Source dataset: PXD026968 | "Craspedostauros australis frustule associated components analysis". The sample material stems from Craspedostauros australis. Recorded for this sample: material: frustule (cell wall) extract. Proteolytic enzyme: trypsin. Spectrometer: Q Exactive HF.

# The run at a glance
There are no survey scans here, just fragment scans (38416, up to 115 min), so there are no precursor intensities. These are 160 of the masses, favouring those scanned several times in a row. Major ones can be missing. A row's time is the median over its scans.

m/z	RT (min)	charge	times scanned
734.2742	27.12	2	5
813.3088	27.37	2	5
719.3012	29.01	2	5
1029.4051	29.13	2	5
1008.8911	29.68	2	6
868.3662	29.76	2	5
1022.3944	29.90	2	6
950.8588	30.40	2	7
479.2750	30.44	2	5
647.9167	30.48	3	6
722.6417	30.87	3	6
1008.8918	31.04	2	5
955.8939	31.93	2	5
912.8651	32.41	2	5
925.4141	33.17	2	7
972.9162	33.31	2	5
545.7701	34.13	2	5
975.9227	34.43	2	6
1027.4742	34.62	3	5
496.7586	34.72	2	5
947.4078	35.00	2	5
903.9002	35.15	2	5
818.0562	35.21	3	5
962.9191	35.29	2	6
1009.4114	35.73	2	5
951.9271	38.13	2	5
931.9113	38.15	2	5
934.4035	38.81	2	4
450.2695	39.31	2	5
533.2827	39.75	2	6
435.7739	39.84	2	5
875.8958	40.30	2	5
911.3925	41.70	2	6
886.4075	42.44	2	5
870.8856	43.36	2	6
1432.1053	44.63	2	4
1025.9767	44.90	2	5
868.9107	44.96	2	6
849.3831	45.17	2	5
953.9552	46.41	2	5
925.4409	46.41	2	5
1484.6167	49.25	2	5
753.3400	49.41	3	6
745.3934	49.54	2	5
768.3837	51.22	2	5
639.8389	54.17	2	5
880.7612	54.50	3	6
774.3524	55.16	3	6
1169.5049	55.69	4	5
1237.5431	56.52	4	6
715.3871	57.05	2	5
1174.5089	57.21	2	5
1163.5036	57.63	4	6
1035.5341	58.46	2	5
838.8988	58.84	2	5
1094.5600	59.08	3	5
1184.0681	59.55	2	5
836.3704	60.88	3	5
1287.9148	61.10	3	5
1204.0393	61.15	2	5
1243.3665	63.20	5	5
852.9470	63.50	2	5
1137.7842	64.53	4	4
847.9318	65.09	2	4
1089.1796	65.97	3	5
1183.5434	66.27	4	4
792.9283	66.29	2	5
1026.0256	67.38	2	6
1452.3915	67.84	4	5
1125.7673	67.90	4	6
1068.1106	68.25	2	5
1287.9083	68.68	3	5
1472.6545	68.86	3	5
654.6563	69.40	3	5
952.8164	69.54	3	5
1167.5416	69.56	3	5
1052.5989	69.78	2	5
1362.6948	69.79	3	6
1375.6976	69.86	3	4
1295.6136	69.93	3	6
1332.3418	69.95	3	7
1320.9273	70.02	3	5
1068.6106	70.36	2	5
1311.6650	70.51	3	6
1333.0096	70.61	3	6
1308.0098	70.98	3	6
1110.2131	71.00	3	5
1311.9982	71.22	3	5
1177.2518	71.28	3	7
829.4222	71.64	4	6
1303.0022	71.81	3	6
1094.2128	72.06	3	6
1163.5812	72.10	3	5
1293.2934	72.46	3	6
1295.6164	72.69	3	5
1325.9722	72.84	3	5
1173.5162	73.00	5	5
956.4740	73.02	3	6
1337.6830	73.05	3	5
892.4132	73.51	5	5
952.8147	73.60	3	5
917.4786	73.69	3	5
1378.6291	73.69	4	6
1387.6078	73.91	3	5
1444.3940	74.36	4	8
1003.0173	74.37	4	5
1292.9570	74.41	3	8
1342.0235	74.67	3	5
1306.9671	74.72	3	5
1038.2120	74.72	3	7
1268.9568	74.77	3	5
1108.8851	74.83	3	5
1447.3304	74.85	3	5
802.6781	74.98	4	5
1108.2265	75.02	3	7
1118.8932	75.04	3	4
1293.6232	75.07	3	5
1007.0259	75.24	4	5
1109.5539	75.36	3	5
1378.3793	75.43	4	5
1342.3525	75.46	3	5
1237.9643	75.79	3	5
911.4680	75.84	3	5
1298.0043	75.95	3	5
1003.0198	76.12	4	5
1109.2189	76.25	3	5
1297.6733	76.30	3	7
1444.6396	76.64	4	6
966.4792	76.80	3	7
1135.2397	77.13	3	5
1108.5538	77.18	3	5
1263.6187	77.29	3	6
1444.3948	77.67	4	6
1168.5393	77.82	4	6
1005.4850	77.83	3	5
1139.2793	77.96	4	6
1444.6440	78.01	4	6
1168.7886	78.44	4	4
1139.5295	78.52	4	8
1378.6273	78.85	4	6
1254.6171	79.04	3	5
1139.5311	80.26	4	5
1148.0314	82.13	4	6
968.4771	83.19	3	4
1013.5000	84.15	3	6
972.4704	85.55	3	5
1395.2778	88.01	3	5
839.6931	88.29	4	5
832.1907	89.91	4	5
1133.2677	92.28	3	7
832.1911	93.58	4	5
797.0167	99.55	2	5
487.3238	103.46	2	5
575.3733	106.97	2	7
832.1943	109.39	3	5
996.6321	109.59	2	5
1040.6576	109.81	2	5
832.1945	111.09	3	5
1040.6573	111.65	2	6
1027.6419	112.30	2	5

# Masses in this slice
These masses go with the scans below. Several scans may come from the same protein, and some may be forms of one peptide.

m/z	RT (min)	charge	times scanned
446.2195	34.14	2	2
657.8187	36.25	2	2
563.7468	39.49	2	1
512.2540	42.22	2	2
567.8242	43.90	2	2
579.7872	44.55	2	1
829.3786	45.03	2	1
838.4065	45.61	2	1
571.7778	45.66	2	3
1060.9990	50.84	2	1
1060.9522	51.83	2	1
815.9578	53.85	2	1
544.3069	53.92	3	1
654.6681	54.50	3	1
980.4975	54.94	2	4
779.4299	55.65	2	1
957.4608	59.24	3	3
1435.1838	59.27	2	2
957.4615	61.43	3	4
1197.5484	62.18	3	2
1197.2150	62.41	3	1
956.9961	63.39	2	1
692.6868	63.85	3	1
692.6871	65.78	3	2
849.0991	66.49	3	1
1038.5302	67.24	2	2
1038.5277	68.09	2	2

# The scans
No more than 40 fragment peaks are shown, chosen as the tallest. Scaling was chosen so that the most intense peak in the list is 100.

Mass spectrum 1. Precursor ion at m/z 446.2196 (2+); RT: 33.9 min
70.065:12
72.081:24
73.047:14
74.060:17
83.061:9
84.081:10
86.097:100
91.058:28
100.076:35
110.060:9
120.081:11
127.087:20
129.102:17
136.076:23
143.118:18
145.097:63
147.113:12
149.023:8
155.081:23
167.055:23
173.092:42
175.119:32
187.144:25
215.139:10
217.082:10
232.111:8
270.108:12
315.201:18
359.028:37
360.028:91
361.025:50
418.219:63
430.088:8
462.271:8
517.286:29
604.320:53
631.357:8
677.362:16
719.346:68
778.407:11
First choice: ATDSVGWR (almost certain)
Fragment ions: 72.08 (V immonium), 74.06 (T immonium), 145.10 (a2), 155.08 (b2-H2O), 173.09 (b2), 175.12 (y1), 270.11 (b3-H2O), 418.22 (y3), 517.29 (y4), 604.32 (y5), 719.35 (y6)

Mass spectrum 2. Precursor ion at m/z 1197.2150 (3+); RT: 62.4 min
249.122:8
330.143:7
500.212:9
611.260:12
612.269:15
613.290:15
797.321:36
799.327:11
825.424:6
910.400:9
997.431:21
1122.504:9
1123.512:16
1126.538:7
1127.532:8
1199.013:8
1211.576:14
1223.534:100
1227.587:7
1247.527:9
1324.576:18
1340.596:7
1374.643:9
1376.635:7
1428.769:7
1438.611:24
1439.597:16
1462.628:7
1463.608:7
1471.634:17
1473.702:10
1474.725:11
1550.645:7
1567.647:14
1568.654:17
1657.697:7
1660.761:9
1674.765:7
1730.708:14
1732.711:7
First choice: EFASTLPGSHVTFVSNNAYENTPESLGEC(+57.02)FER (highly likely)
Fragment ions: 249.12 (a2), 330.14 (b3-H2O), 611.26 (y4), 612.27 (y10++), 797.32 (y6), 910.40 (y7), 997.43 (y8), 1126.54 (b11), 1127.53 (b11 13C), 1223.53 (y10), 1227.59 (b12), 1324.58 (y11), 1340.60 (b25++), 1374.64 (b13), 1438.61 (y12), 1462.63 (y26-NH3++), 1473.70 (b14), 1550.65 (y13-NH3), 1567.65 (y13), 1568.65 (y13 13C), 1674.77 (b16), 1730.71 (y14)

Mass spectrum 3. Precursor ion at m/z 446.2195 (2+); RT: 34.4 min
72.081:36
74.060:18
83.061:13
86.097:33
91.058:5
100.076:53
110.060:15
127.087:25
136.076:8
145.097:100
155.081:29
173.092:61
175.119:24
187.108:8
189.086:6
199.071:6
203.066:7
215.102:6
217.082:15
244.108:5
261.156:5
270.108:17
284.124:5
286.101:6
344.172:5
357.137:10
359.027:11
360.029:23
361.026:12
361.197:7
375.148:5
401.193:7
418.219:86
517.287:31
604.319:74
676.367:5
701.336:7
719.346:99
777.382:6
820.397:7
The same precursor as scan 1. The peaks in common include scan 1's b2, y1, y3, y4, y5 and y6.
First choice: ATDSVGWR (almost certain)
Fragment ions: 72.08 (V immonium), 74.06 (T immonium), 145.10 (a2), 155.08 (b2-H2O), 173.09 (b2), 175.12 (y1), 187.11 (int(SV)), 189.09 (int(TD-CO)), 199.07 (int(TD-H2O)), 203.07 (int(DS)), 217.08 (int(TD)), 244.11 (int(GW)), 270.11 (b3-H2O), 344.17 (y2-NH3), 357.14 (b4-H2O), 361.20 (y2), 375.15 (b4), 401.19 (y3-NH3), 418.22 (y3), 517.29 (y4), 604.32 (y5), 701.34 (y6-H2O), 719.35 (y6), 820.40 (y7)

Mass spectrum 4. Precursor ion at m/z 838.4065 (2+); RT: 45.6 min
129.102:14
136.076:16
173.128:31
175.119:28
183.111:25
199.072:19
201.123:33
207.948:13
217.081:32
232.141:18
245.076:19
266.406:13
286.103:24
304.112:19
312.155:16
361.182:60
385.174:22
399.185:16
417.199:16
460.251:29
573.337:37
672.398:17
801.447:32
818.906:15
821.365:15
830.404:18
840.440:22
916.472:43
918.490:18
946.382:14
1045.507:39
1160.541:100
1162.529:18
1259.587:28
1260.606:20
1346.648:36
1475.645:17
First choice: ISESVDEDEVLVEGR (almost certain)
Fragment ions: 173.13 (a2), 175.12 (y1), 183.11 (b2-H2O), 199.07 (int(SE-H2O)), 201.12 (b2), 217.08 (int(SE)), 232.14 (y2), 245.08 (int(DE)), 286.10 (int(SES-H2O)), 304.11 (int(SES)), 312.16 (b3-H2O), 361.18 (y3), 399.19 (b4-H2O), 417.20 (b4), 460.25 (y4), 573.34 (y5), 672.40 (y6), 801.45 (y7), 916.47 (y8), 1045.51 (y9), 1160.54 (y10), 1346.65 (y12)

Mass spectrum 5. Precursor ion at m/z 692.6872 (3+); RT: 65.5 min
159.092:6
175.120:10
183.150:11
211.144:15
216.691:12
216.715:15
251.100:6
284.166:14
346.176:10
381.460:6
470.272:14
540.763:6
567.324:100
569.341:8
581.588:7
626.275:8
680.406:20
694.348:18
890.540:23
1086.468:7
First choice: YSLFDGWESTPILPPPTR (highly likely)
Fragment ions: 159.09 (W immonium), 175.12 (y1), 183.15 (int(PI-CO)), 211.14 (int(PI)), 251.10 (b2), 284.17 (y5++), 346.18 (b3-H2O), 470.27 (y4), 567.32 (y5), 626.28 (b5), 680.41 (y6), 890.54 (y8)

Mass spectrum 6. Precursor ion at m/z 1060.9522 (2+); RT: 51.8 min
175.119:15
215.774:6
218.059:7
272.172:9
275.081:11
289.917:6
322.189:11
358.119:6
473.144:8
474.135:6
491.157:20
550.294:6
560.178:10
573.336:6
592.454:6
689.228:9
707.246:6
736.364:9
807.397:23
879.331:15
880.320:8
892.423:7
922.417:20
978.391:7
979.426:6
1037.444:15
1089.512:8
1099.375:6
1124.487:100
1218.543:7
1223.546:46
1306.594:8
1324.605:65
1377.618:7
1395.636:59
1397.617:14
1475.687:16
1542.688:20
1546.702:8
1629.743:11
First choice: C(+57.02)GGTDSFATVSDDAGEEVFR at M+1 (almost certain)
Fragment ions: 175.12 (y1), 218.06 (b2), 275.08 (b3), 322.19 (y2), 358.12 (b4-H2O), 473.14 (b5-H2O), 491.16 (b5), 550.29 (y4), 560.18 (b6-H2O), 707.25 (b7-H2O), 736.36 (y6), 807.40 (y7), 879.33 (b9-H2O), 922.42 (y8), 978.39 (b10-H2O), 1037.44 (y9), 1124.49 (y10), 1223.55 (y11), 1306.59 (y12-H2O), 1324.61 (y12), 1377.62 (y13-H2O), 1395.64 (y13), 1542.69 (y14), 1629.74 (y15)

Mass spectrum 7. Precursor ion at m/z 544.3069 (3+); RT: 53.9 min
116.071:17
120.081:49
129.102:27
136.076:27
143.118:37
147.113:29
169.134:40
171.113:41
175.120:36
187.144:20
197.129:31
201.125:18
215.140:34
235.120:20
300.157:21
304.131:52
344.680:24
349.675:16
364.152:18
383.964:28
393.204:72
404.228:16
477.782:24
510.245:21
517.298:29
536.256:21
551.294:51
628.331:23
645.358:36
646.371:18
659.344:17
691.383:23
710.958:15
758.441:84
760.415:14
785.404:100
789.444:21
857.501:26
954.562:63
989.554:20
First choice: VAEYLTPVLQEQLK (almost certain)
Fragment ions: 129.10 (y1-H2O), 136.08 (Y immonium), 143.12 (a2), 147.11 (y1), 171.11 (b2), 300.16 (b3), 364.15 (int(AEY)), 477.78 (y8++), 517.30 (y4), 628.33 (y5-NH3), 645.36 (y5), 659.34 (b6-H2O), 758.44 (y6), 857.50 (y7), 954.56 (y8)

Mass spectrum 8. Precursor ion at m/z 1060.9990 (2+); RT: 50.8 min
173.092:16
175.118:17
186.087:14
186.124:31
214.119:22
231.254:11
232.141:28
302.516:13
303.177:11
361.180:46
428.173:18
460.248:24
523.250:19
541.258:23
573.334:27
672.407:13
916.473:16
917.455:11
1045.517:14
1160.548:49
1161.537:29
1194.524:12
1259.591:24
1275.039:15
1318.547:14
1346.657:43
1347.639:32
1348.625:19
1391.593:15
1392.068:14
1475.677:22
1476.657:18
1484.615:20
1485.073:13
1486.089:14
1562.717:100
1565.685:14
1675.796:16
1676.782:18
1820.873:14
Against scan 4, this peptide measures about 445.18 Da heavier. Recurring here: that scan's y3, y4, y5, y6, y8, y9, y10 and y12.
First choice: TAEGSISESVDEDEVLVEGR (almost certain)
Fragment ions: 173.09 (b2), 175.12 (y1), 232.14 (y2), 361.18 (y3), 428.17 (b5-H2O), 460.25 (y4), 541.26 (b6-H2O), 573.33 (y5), 672.41 (y6), 916.47 (y8), 1045.52 (y9), 1160.55 (y10), 1259.59 (y11), 1346.66 (y12), 1475.68 (y13), 1562.72 (y14), 1675.80 (y15)

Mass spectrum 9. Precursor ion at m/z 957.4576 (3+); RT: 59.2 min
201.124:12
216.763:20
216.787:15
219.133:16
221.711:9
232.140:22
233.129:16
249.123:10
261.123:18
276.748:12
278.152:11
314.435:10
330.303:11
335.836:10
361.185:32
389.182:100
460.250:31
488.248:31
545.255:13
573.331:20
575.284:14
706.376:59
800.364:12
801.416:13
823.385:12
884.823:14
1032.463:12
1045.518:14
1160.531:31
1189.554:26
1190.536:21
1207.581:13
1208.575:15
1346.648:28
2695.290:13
First choice: LSQTATFTAEGSISESVDEDEVLVEGR at M+1 (highly likely) / LSQ(+0.98)TATFTAEGSISESVDEDEVLVEGR (less likely)
Either deamidation, or the instrument picked a heavier isotope.
Fragment ions, taking the likeliest candidate: 201.12 (b2), 232.14 (y2), 361.19 (y3), 460.25 (y4), 573.33 (y5), 1045.52 (y9), 1160.53 (y10), 1346.65 (y12), 2695.29 (b26)

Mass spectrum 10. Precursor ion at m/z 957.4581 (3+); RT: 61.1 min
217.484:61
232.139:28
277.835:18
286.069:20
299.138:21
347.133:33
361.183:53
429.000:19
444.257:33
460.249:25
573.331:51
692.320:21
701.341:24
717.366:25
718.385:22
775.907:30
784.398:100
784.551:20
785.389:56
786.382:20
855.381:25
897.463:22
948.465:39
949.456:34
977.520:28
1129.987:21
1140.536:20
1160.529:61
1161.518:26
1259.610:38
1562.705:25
First choice: LSQTATFTAEGSISESVDEDEVLVEGR at M+1 (highly likely)
Fragment ions: 232.14 (y2), 361.18 (y3), 460.25 (y4), 573.33 (y5), 1160.53 (y10), 1259.61 (y11), 1562.71 (y14)

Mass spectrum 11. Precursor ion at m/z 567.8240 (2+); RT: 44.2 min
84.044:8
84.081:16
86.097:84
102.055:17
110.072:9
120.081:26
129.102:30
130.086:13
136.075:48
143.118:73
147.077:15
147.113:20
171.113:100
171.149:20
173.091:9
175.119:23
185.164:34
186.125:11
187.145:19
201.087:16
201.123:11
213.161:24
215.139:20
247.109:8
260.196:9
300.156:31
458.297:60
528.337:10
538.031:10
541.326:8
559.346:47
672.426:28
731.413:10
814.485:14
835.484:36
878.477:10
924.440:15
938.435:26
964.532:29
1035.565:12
First choice: VAEYLTPTIK (almost certain)
Fragment ions: 84.04 (E-H2O immonium), 84.08 (K-NH3 immonium), 86.10 (L/I immonium), 102.06 (E immonium), 129.10 (y1-H2O), 130.09 (y1-NH3), 136.08 (Y immonium), 143.12 (a2), 147.11 (y1), 171.11 (b2), 173.09 (int(AE-CO)), 187.15 (int(LT-CO)), 201.09 (int(AE)), 215.14 (int(LT)), 260.20 (y2), 300.16 (b3), 458.30 (y4), 541.33 (y5-H2O), 559.35 (y5), 672.43 (y6), 835.48 (y7), 964.53 (y8), 1035.57 (y9)

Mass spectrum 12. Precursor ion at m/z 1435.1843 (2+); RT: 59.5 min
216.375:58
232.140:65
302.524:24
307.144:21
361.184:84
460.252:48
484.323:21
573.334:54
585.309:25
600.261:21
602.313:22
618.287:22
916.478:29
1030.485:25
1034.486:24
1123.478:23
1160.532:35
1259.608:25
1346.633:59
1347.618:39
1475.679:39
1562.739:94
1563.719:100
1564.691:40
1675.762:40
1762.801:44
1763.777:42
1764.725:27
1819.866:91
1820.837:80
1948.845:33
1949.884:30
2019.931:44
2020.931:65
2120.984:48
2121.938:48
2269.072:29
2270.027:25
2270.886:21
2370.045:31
Against scan 8, the neutral mass is about 748.37 Da heavier. Shared peaks include that scan's y4, y5, y8, y10, y11, y12, y13 and y14.
First choice: LSQTATFTAEGSISESVDEDEVLVEGR (almost certain)
Fragment ions: 232.14 (y2), 361.18 (y3), 460.25 (y4), 573.33 (y5), 602.31 (b6), 916.48 (y8), 1160.53 (y10), 1259.61 (y11), 1346.63 (y12), 1475.68 (y13), 1562.74 (y14), 1762.80 (y16), 1819.87 (y17), 2019.93 (y19), 2020.93 (y19 13C), 2120.98 (y20)

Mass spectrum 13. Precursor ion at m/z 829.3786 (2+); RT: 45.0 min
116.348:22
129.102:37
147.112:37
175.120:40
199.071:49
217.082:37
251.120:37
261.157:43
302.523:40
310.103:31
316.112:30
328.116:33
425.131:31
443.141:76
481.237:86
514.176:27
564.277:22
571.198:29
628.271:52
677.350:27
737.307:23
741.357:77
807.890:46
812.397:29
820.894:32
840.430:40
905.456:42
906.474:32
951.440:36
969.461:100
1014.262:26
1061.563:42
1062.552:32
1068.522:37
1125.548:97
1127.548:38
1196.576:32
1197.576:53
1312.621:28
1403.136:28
First choice: ESEDAGVEVLM(+15.99)GYNK at M+1 (almost certain)
Fragment ions: 129.10 (y1-H2O), 147.11 (y1), 199.07 (b2-H2O), 217.08 (b2), 261.16 (y2), 316.11 (int(EDA)), 328.12 (b3-H2O), 443.14 (b4-H2O), 481.24 (y4), 514.18 (b5-H2O), 564.28 (y5-CH4SO), 571.20 (b6-H2O), 628.27 (y5), 741.36 (y6), 840.43 (y7), 951.44 (y8-H2O), 969.46 (y8), 1068.52 (y9), 1125.55 (y10), 1196.58 (y11), 1197.58 (y11 13C)

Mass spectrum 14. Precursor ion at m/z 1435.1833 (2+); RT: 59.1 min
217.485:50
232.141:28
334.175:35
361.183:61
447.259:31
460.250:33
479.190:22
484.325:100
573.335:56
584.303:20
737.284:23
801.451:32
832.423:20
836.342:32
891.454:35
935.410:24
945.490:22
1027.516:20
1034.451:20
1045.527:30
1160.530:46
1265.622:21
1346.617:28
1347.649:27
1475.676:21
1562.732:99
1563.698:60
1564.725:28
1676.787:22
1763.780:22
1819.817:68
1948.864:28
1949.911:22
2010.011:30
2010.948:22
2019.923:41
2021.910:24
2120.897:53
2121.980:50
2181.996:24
The same precursor as scan 12 and at about the same time. Shared peaks include that scan's y3, y4, y5, y10, y12, y13, y14 and y19.
First choice: LSQTATFTAEGSISESVDEDEVLVEGR (highly likely)
Fragment ions: 232.14 (y2), 361.18 (y3), 460.25 (y4), 573.34 (y5), 584.30 (b6-H2O), 801.45 (y7), 832.42 (b8-H2O), 1027.52 (y9-H2O), 1045.53 (y9), 1160.53 (y10), 1346.62 (y12), 1475.68 (y13), 1562.73 (y14), 1948.86 (y18), 2019.92 (y19)

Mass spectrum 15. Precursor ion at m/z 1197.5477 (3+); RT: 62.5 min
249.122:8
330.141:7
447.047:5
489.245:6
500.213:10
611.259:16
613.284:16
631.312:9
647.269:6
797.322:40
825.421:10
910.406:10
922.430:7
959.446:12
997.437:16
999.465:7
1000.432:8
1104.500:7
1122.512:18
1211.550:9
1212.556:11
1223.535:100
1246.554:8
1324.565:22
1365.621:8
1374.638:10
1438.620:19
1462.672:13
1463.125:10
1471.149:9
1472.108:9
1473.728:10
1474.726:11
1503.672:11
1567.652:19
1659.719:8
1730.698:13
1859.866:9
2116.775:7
First choice: EFASTLPGSHVTFVSNNAYENTPESLGEC(+57.02)FER at M+1 (highly likely)
Fragment ions: 249.12 (a2), 330.14 (b3-H2O), 611.26 (y4), 613.28 (int(PESLGE)), 631.31 (b6-H2O), 797.32 (y6), 910.41 (y7), 997.44 (y8), 1223.54 (y10), 1324.57 (y11), 1438.62 (y12), 1471.15 (y26++), 1473.73 (b14), 1474.73 (b14 13C), 1567.65 (y13), 1859.87 (b18)

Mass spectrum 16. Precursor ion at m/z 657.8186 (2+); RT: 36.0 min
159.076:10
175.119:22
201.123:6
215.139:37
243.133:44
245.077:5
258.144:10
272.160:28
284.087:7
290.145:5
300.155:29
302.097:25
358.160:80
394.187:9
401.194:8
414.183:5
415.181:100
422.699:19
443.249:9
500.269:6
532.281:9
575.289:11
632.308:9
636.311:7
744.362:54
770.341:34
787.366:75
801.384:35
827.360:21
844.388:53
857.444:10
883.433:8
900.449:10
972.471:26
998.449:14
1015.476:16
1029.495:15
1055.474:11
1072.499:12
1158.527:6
First choice: unknown

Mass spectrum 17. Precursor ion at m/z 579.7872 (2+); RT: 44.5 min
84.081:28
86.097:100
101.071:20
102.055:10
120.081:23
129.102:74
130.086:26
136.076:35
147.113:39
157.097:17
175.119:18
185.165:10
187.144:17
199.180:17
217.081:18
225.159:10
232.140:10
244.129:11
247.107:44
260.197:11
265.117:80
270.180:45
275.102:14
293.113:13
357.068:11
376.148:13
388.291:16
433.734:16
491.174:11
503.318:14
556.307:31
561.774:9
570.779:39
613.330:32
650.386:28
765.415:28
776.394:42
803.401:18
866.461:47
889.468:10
First choice: EYTDFDKIK (almost certain)
Fragment ions: 84.08 (K-NH3 immonium), 86.10 (L/I immonium), 102.06 (a1), 120.08 (F immonium), 129.10 (y1-H2O), 130.09 (y1-NH3), 136.08 (Y immonium), 147.11 (y1), 217.08 (int(TD)), 244.13 (int(DK)), 260.20 (y2), 265.12 (a2), 275.10 (b2-H2O), 293.11 (b2), 376.15 (b3-H2O), 388.29 (y3), 433.73 (y7++), 491.17 (b4-H2O), 503.32 (y4), 570.78 (precursor-H2O++), 650.39 (y5), 765.42 (y6), 866.46 (y7)

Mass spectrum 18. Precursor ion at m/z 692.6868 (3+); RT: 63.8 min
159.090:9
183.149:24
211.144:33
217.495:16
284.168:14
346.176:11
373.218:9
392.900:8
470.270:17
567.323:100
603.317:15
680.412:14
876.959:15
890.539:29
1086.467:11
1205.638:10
The same precursor as scan 5, but 2 min earlier. Shared peaks include scan 5's y4, y5, y5++, y6 and y8.
First choice: YSLFDGWESTPILPPPTR (highly likely)
Fragment ions: 159.09 (W immonium), 183.15 (int(PI-CO)), 211.14 (int(PI)), 284.17 (y5++), 346.18 (b3-H2O), 373.22 (y3), 470.27 (y4), 567.32 (y5), 680.41 (y6), 890.54 (y8)

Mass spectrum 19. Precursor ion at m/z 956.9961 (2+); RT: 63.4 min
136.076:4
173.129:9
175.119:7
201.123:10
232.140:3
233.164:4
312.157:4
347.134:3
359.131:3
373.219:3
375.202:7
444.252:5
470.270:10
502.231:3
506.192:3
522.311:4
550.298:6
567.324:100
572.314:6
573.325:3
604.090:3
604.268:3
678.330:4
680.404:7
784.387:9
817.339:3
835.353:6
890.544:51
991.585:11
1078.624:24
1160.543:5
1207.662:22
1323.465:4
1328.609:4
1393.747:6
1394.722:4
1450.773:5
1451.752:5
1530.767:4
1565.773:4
Compared with scan 18, this peptide measures about 163.06 Da lighter. Shared peaks include that scan's y3, y4, y5, y6 and y8.
First choice: SLFDGWESTPILPPPTR (almost certain)
Fragment ions: 173.13 (a2), 175.12 (y1), 201.12 (b2), 359.13 (int(DGW)), 373.22 (y3), 470.27 (y4), 502.23 (b5-H2O), 550.30 (y5-NH3), 567.32 (y5), 680.40 (y6), 817.34 (b7-H2O), 835.35 (b7), 890.54 (y8), 991.59 (y9), 1078.62 (y10), 1207.66 (y11), 1393.75 (y12), 1450.77 (y13), 1565.77 (y14)

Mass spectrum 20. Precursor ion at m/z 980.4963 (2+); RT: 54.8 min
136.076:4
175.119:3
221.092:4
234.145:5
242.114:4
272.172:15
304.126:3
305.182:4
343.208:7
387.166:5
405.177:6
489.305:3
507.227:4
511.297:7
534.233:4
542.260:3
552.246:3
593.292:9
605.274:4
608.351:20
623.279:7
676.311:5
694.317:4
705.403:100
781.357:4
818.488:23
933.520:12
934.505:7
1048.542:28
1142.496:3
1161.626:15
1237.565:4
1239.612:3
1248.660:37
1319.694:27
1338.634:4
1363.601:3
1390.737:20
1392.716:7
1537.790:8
First choice: YGTTFAASLDDLPPPAAPR (almost certain)
Fragment ions: 136.08 (Y immonium), 175.12 (y1), 221.09 (b2), 272.17 (y2), 304.13 (b3-H2O), 343.21 (y3), 405.18 (b4-H2O), 511.30 (y5), 552.25 (b5-H2O), 608.35 (y6), 623.28 (b6-H2O), 694.32 (b7-H2O), 705.40 (y7), 781.36 (b8-H2O), 818.49 (y8), 933.52 (y9), 1048.54 (y10), 1142.50 (b11), 1161.63 (y11), 1237.57 (b12-H2O), 1248.66 (y12), 1319.69 (y13), 1390.74 (y14), 1537.79 (y15)

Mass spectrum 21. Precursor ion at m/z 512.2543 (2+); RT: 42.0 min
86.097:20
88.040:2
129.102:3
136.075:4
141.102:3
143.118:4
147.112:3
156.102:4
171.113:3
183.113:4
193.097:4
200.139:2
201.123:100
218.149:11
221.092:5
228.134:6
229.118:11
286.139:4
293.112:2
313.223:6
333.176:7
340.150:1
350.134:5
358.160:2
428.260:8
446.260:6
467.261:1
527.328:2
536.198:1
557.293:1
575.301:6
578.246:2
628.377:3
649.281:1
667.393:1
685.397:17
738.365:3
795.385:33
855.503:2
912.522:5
First choice: DIGYELDAK (almost certain)
Fragment ions: 86.10 (L/I immonium), 88.04 (a1), 129.10 (y1-H2O), 136.08 (Y immonium), 143.12 (int(IG-CO)), 147.11 (y1), 171.11 (int(IG)), 193.10 (int(GY-CO)), 200.14 (y2-H2O), 201.12 (a2), 218.15 (y2), 221.09 (int(GY)), 229.12 (b2), 286.14 (b3), 293.11 (int(YE)), 333.18 (y3), 340.15 (int(ELD-H2O)), 350.13 (int(GYE)), 358.16 (int(ELD)), 446.26 (y4), 557.29 (y5-H2O), 575.30 (y5), 578.25 (b5), 738.37 (y6), 795.39 (y7)

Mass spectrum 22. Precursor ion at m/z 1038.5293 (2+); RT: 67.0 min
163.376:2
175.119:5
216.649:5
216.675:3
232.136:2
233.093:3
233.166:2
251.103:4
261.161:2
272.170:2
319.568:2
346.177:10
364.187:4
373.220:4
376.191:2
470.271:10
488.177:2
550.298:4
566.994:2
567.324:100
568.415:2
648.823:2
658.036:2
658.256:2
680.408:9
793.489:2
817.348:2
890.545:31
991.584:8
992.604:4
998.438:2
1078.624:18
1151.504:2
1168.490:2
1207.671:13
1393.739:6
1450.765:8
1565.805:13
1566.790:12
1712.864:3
Same neutral mass as scan 5, at another charge. Recurring here: that scan's b2, y1, y4, y5, y6 and y8.
First choice: YSLFDGWESTPILPPPTR (almost certain)
Fragment ions: 175.12 (y1), 233.09 (b2-H2O), 233.17 (int(LF-CO)), 251.10 (b2), 261.16 (int(LF)), 346.18 (b3-H2O), 364.19 (b3), 373.22 (y3), 470.27 (y4), 488.18 (int(DGWE)), 550.30 (y5-NH3), 567.32 (y5), 680.41 (y6), 793.49 (y7), 890.55 (y8), 991.58 (y9), 1078.62 (y10), 1168.49 (b10-H2O), 1207.67 (y11), 1393.74 (y12), 1450.77 (y13), 1565.81 (y14), 1712.86 (y15)

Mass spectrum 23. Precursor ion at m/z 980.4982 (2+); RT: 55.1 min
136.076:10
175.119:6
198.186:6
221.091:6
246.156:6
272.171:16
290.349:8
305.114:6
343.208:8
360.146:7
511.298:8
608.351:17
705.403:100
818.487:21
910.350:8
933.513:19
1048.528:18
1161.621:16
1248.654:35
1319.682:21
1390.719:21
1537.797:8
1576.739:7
Same precursor as scan 20 and at about the same time. Recurring here: scan 20's y7, y8, y9, y11, y12, y13, y14 and y15.
First choice: YGTTFAASLDDLPPPAAPR (almost certain)
Fragment ions: 136.08 (Y immonium), 175.12 (y1), 221.09 (b2), 272.17 (y2), 343.21 (y3), 511.30 (y5), 608.35 (y6), 705.40 (y7), 818.49 (y8), 933.51 (y9), 1161.62 (y11), 1248.65 (y12), 1319.68 (y13), 1390.72 (y14), 1537.80 (y15)

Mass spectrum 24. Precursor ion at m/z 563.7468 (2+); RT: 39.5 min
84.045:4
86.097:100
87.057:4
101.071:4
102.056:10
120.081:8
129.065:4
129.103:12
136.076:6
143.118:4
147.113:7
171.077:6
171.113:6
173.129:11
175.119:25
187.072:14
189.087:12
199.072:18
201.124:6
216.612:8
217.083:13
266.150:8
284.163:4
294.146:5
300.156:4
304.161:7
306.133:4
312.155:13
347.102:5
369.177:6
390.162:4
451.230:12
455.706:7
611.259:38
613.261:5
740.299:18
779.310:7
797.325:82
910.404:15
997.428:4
Against scan 2, the neutral mass is about 2463.14 Da lighter. Recurring here: that scan's y4, y6, y7 and y8.
First choice: ESLGEC(+57.02)FER (almost certain)
Fragment ions: 84.05 (E-H2O immonium), 86.10 (L/I immonium), 102.06 (a1), 120.08 (F immonium), 143.12 (int(LG-CO)), 171.11 (int(LG)), 173.13 (int(SL-CO)), 175.12 (y1), 187.07 (int(GE)), 189.09 (a2), 199.07 (b2-H2O), 201.12 (int(SL)), 217.08 (b2), 300.16 (int(LGE)), 304.16 (y2), 306.13 (y4++), 312.16 (b3-H2O), 347.10 (int(GEC(+57.02))), 369.18 (b4-H2O), 390.16 (y6-H2O++), 451.23 (y3), 455.71 (y7++), 611.26 (y4), 740.30 (y5), 779.31 (y6-H2O), 797.33 (y6), 910.40 (y7), 997.43 (y8)

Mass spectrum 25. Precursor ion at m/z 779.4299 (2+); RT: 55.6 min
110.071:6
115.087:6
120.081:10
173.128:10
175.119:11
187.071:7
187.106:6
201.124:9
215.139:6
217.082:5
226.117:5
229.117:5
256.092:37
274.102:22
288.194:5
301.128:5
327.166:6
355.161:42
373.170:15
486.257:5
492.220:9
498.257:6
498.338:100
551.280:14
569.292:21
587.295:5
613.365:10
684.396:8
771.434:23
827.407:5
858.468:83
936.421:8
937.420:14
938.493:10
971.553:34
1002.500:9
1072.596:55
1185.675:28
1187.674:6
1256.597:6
First choice: DASVLTISSADPIIR (almost certain)
Fragment ions: 173.13 (int(IS-CO)), 175.12 (y1), 187.07 (b2), 187.11 (int(SV)), 201.12 (int(IS)), 215.14 (int(LT)), 256.09 (b3-H2O), 274.10 (b3), 355.16 (b4-H2O), 373.17 (b4), 486.26 (b5), 498.34 (y4), 569.29 (b6-H2O), 587.30 (b6), 613.37 (y5), 684.40 (y6), 771.43 (y7), 858.47 (y8), 971.55 (y9), 1072.60 (y10), 1185.68 (y11)

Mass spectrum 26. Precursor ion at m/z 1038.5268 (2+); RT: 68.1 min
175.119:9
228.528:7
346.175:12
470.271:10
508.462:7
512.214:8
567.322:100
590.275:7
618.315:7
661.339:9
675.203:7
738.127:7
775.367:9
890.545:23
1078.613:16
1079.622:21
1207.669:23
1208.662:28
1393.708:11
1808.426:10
The same neutral mass as scan 18, in a different charge state, but 4 min later. The peaks in common include that scan's y4, y5 and y8.
First choice: YSLFDGWESTPILPPPTR (highly likely)
Fragment ions: 175.12 (y1), 346.18 (b3-H2O), 470.27 (y4), 567.32 (y5), 890.55 (y8), 1078.61 (y10), 1207.67 (y11), 1208.66 (y11 13C)

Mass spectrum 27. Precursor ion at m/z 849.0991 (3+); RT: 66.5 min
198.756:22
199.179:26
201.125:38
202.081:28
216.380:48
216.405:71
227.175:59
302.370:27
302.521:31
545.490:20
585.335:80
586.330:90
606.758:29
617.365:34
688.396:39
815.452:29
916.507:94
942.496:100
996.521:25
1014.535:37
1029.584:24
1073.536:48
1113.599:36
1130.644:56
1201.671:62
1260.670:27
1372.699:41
First choice: VANNC(+57.02)ANGAEATGIATIDIAVETLR at M+1 (highly likely)
Fragment ions: 617.37 (y5), 688.40 (y6), 916.51 (y8), 1029.58 (y9), 1073.54 (y21++), 1113.60 (y10-NH3), 1130.64 (y10), 1201.67 (y11)

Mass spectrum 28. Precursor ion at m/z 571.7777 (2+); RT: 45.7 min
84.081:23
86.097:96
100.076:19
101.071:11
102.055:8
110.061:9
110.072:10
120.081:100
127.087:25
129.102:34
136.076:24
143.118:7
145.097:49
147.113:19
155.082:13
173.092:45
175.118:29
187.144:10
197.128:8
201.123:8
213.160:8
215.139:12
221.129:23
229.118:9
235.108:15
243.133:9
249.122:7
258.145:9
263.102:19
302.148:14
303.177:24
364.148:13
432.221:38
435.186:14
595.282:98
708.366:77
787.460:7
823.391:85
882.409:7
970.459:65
First choice: ATFDLYEGAR (almost certain)
Fragment ions: 86.10 (L/I immonium), 102.06 (E immonium), 120.08 (F immonium), 136.08 (Y immonium), 145.10 (a2), 155.08 (b2-H2O), 173.09 (b2), 175.12 (y1), 201.12 (int(DL-CO)), 221.13 (int(TF-CO)), 229.12 (int(DL)), 235.11 (int(FD-CO)), 249.12 (int(TF)), 263.10 (int(FD)), 302.15 (b3-H2O), 303.18 (y3), 364.15 (int(TFD)), 432.22 (y4), 435.19 (b4), 595.28 (y5), 708.37 (y6), 823.39 (y7), 970.46 (y8)

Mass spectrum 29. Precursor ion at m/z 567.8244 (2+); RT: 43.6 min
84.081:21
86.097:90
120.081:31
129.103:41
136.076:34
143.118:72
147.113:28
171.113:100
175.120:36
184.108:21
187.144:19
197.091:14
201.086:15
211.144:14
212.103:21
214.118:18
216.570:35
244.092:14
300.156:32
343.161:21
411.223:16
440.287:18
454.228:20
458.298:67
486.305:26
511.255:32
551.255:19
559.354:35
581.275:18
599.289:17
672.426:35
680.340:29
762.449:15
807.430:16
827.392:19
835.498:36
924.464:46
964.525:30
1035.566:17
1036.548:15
Same precursor as scan 11. Recurring here: that scan's b3, y1, y4, y5, y6, y7, y8 and y9.
First choice: VAEYLTPTIK (almost certain)
Fragment ions: 84.08 (K-NH3 immonium), 86.10 (L/I immonium), 129.10 (y1-H2O), 136.08 (Y immonium), 143.12 (a2), 147.11 (y1), 171.11 (b2), 201.09 (int(AE)), 300.16 (b3), 440.29 (y4-H2O), 458.30 (y4), 559.35 (y5), 672.43 (y6), 835.50 (y7), 964.53 (y8), 1035.57 (y9)

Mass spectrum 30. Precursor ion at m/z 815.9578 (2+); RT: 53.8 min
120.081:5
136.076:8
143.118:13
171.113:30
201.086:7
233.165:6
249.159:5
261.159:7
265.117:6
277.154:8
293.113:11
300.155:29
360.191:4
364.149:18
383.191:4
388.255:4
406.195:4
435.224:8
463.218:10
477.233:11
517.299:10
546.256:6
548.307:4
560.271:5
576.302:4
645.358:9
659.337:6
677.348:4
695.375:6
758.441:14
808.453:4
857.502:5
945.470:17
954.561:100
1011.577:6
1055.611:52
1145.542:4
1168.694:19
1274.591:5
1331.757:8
Same neutral mass as scan 7, in a different charge state and at about the same time. Recurring here: scan 7's b2, b3, y4, y5, y6, y7 and y8.
First choice: VAEYLTPVLQEQLK (almost certain)
Fragment ions: 136.08 (Y immonium), 143.12 (a2), 171.11 (b2), 201.09 (int(AE)), 249.16 (int(YL-CO)), 265.12 (int(EY-CO)), 277.15 (int(YL)), 293.11 (int(EY)), 300.16 (b3), 364.15 (int(AEY)), 388.26 (y3), 406.20 (int(EYL)), 435.22 (a4), 463.22 (b4), 477.23 (int(AEYL)), 517.30 (y4), 548.31 (a5), 576.30 (b5), 645.36 (y5), 659.34 (b6-H2O), 677.35 (b6), 695.38 (int(PVLQEQ)), 758.44 (y6), 857.50 (y7), 954.56 (y8), 1055.61 (y9), 1168.69 (y10), 1331.76 (y11)

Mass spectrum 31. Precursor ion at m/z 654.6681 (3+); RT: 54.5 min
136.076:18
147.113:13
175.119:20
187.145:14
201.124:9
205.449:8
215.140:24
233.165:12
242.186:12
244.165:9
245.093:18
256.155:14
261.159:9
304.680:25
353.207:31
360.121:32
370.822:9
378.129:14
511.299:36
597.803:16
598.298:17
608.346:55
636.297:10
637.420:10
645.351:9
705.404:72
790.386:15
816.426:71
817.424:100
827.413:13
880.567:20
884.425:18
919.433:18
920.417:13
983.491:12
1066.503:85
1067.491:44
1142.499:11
First choice: YGTTFAASLDDLPPPAAPR at M+2 (highly likely)
Fragment ions: 136.08 (Y immonium), 175.12 (y1), 256.16 (y5++), 304.68 (y6++), 353.21 (y7++), 511.30 (y5), 608.35 (y6), 705.40 (y7), 1142.50 (b11)

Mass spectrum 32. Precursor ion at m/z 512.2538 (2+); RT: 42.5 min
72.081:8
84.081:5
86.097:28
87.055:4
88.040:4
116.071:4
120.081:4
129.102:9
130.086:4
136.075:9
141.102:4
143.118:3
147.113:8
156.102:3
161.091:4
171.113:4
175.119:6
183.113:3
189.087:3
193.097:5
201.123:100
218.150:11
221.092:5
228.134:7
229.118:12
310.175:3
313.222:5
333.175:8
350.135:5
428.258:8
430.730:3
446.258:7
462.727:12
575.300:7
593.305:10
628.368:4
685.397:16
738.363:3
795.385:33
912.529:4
Same precursor as scan 21. Shared peaks include scan 21's b2, y1, y2, y3, y4, y5, y6 and y7.
First choice: DIGYELDAK (almost certain)
Fragment ions: 84.08 (K-NH3 immonium), 86.10 (L/I immonium), 88.04 (a1), 129.10 (y1-H2O), 130.09 (y1-NH3), 136.08 (Y immonium), 143.12 (int(IG-CO)), 147.11 (y1), 171.11 (int(IG)), 193.10 (int(GY-CO)), 201.12 (a2), 218.15 (y2), 221.09 (int(GY)), 229.12 (b2), 333.18 (y3), 350.14 (int(GYE)), 446.26 (y4), 575.30 (y5), 738.36 (y6), 795.39 (y7)

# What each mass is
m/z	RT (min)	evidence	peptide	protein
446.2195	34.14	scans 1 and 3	ATDSVGWR	VWFD domain-containing protein (A0A7R9WQ56)
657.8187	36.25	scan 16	unknown	-
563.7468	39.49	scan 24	ESLGEC(+57.02)FER	Gfo/Idh/MocA-like oxidoreductase N-terminal domain-containing protein (A0A7R9WW52)
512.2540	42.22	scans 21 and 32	DIGYELDAK	VWFD domain-containing protein (A0A7R9WQ56)
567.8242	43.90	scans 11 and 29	VAEYLTPTIK	Gfo/Idh/MocA-like oxidoreductase N-terminal domain-containing protein (A0A7R9WW52)
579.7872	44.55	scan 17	EYTDFDKIK	Gfo/Idh/MocA-like oxidoreductase N-terminal domain-containing protein (A0A7R9WW52)
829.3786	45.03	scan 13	ESEDAGVEVLM(+15.99)GYNK at M+1	Gfo/Idh/MocA-like oxidoreductase N-terminal domain-containing protein (A0A7R9WW52)
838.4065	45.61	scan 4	ISESVDEDEVLVEGR	VWFD domain-containing protein (A0A7R9WQ56)
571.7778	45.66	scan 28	ATFDLYEGAR	VWFD domain-containing protein (A0A7R9WQ56)
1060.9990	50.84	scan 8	TAEGSISESVDEDEVLVEGR	VWFD domain-containing protein (A0A7R9WQ56)
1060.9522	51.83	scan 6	C(+57.02)GGTDSFATVSDDAGEEVFR at M+1	Gfo/Idh/MocA-like oxidoreductase N-terminal domain-containing protein (A0A7R9WW52)
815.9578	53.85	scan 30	VAEYLTPVLQEQLK	a variant or close relative of Gfo/Idh/MocA-like oxidoreductase N-terminal domain-containing protein (A0A7R9WW52)
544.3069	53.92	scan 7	VAEYLTPVLQEQLK	a variant or close relative of Gfo/Idh/MocA-like oxidoreductase N-terminal domain-containing protein (A0A7R9WW52)
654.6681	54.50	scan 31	YGTTFAASLDDLPPPAAPR at M+2	Gfo/Idh/MocA-like oxidoreductase N-terminal domain-containing protein (A0A7R9WW52)
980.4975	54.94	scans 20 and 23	YGTTFAASLDDLPPPAAPR	Gfo/Idh/MocA-like oxidoreductase N-terminal domain-containing protein (A0A7R9WW52)
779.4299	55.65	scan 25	DASVLTISSADPIIR	VWFD domain-containing protein (A0A7R9WQ56)
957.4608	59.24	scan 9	LSQTATFTAEGSISESVDEDEVLVEGR at M+1	VWFD domain-containing protein (A0A7R9WQ56)
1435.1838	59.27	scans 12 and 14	LSQTATFTAEGSISESVDEDEVLVEGR	VWFD domain-containing protein (A0A7R9WQ56)
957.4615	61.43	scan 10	LSQTATFTAEGSISESVDEDEVLVEGR at M+1	VWFD domain-containing protein (A0A7R9WQ56)
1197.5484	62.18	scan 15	EFASTLPGSHVTFVSNNAYENTPESLGEC(+57.02)FER at M+1	Gfo/Idh/MocA-like oxidoreductase N-terminal domain-containing protein (A0A7R9WW52)
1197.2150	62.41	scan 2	EFASTLPGSHVTFVSNNAYENTPESLGEC(+57.02)FER	Gfo/Idh/MocA-like oxidoreductase N-terminal domain-containing protein (A0A7R9WW52)
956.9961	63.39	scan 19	SLFDGWESTPILPPPTR	VWFD domain-containing protein (A0A7R9WQ56)
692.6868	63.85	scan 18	YSLFDGWESTPILPPPTR	VWFD domain-containing protein (A0A7R9WQ56)
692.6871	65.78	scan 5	YSLFDGWESTPILPPPTR	VWFD domain-containing protein (A0A7R9WQ56)
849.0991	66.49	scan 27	VANNC(+57.02)ANGAEATGIATIDIAVETLR at M+1	Gfo/Idh/MocA-like oxidoreductase N-terminal domain-containing protein (A0A7R9WW52)
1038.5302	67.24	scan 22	YSLFDGWESTPILPPPTR	VWFD domain-containing protein (A0A7R9WQ56)
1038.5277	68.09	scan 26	YSLFDGWESTPILPPPTR	VWFD domain-containing protein (A0A7R9WQ56)

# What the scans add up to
- Scans 1, 3, 4, 5, 8, 9, 10, 12, 14, 18, 19, 21, 22, 25, 26, 28 and 32: 9 peptides of VWFD domain-containing protein (CAUS1442_LOCUS2812, A0A7R9WQ56). These scans cover residues 199-213, 386-412, 453-460 and 463-499 of its 1328 residues.
- Scans 2, 6, 7, 11, 13, 15, 17, 20, 23, 24, 27, 29, 30 and 31: 9 peptides of Gfo/Idh/MocA-like oxidoreductase N-terminal domain-containing protein (CAUS1442_LOCUS9650, A0A7R9WW52) or of its close relatives.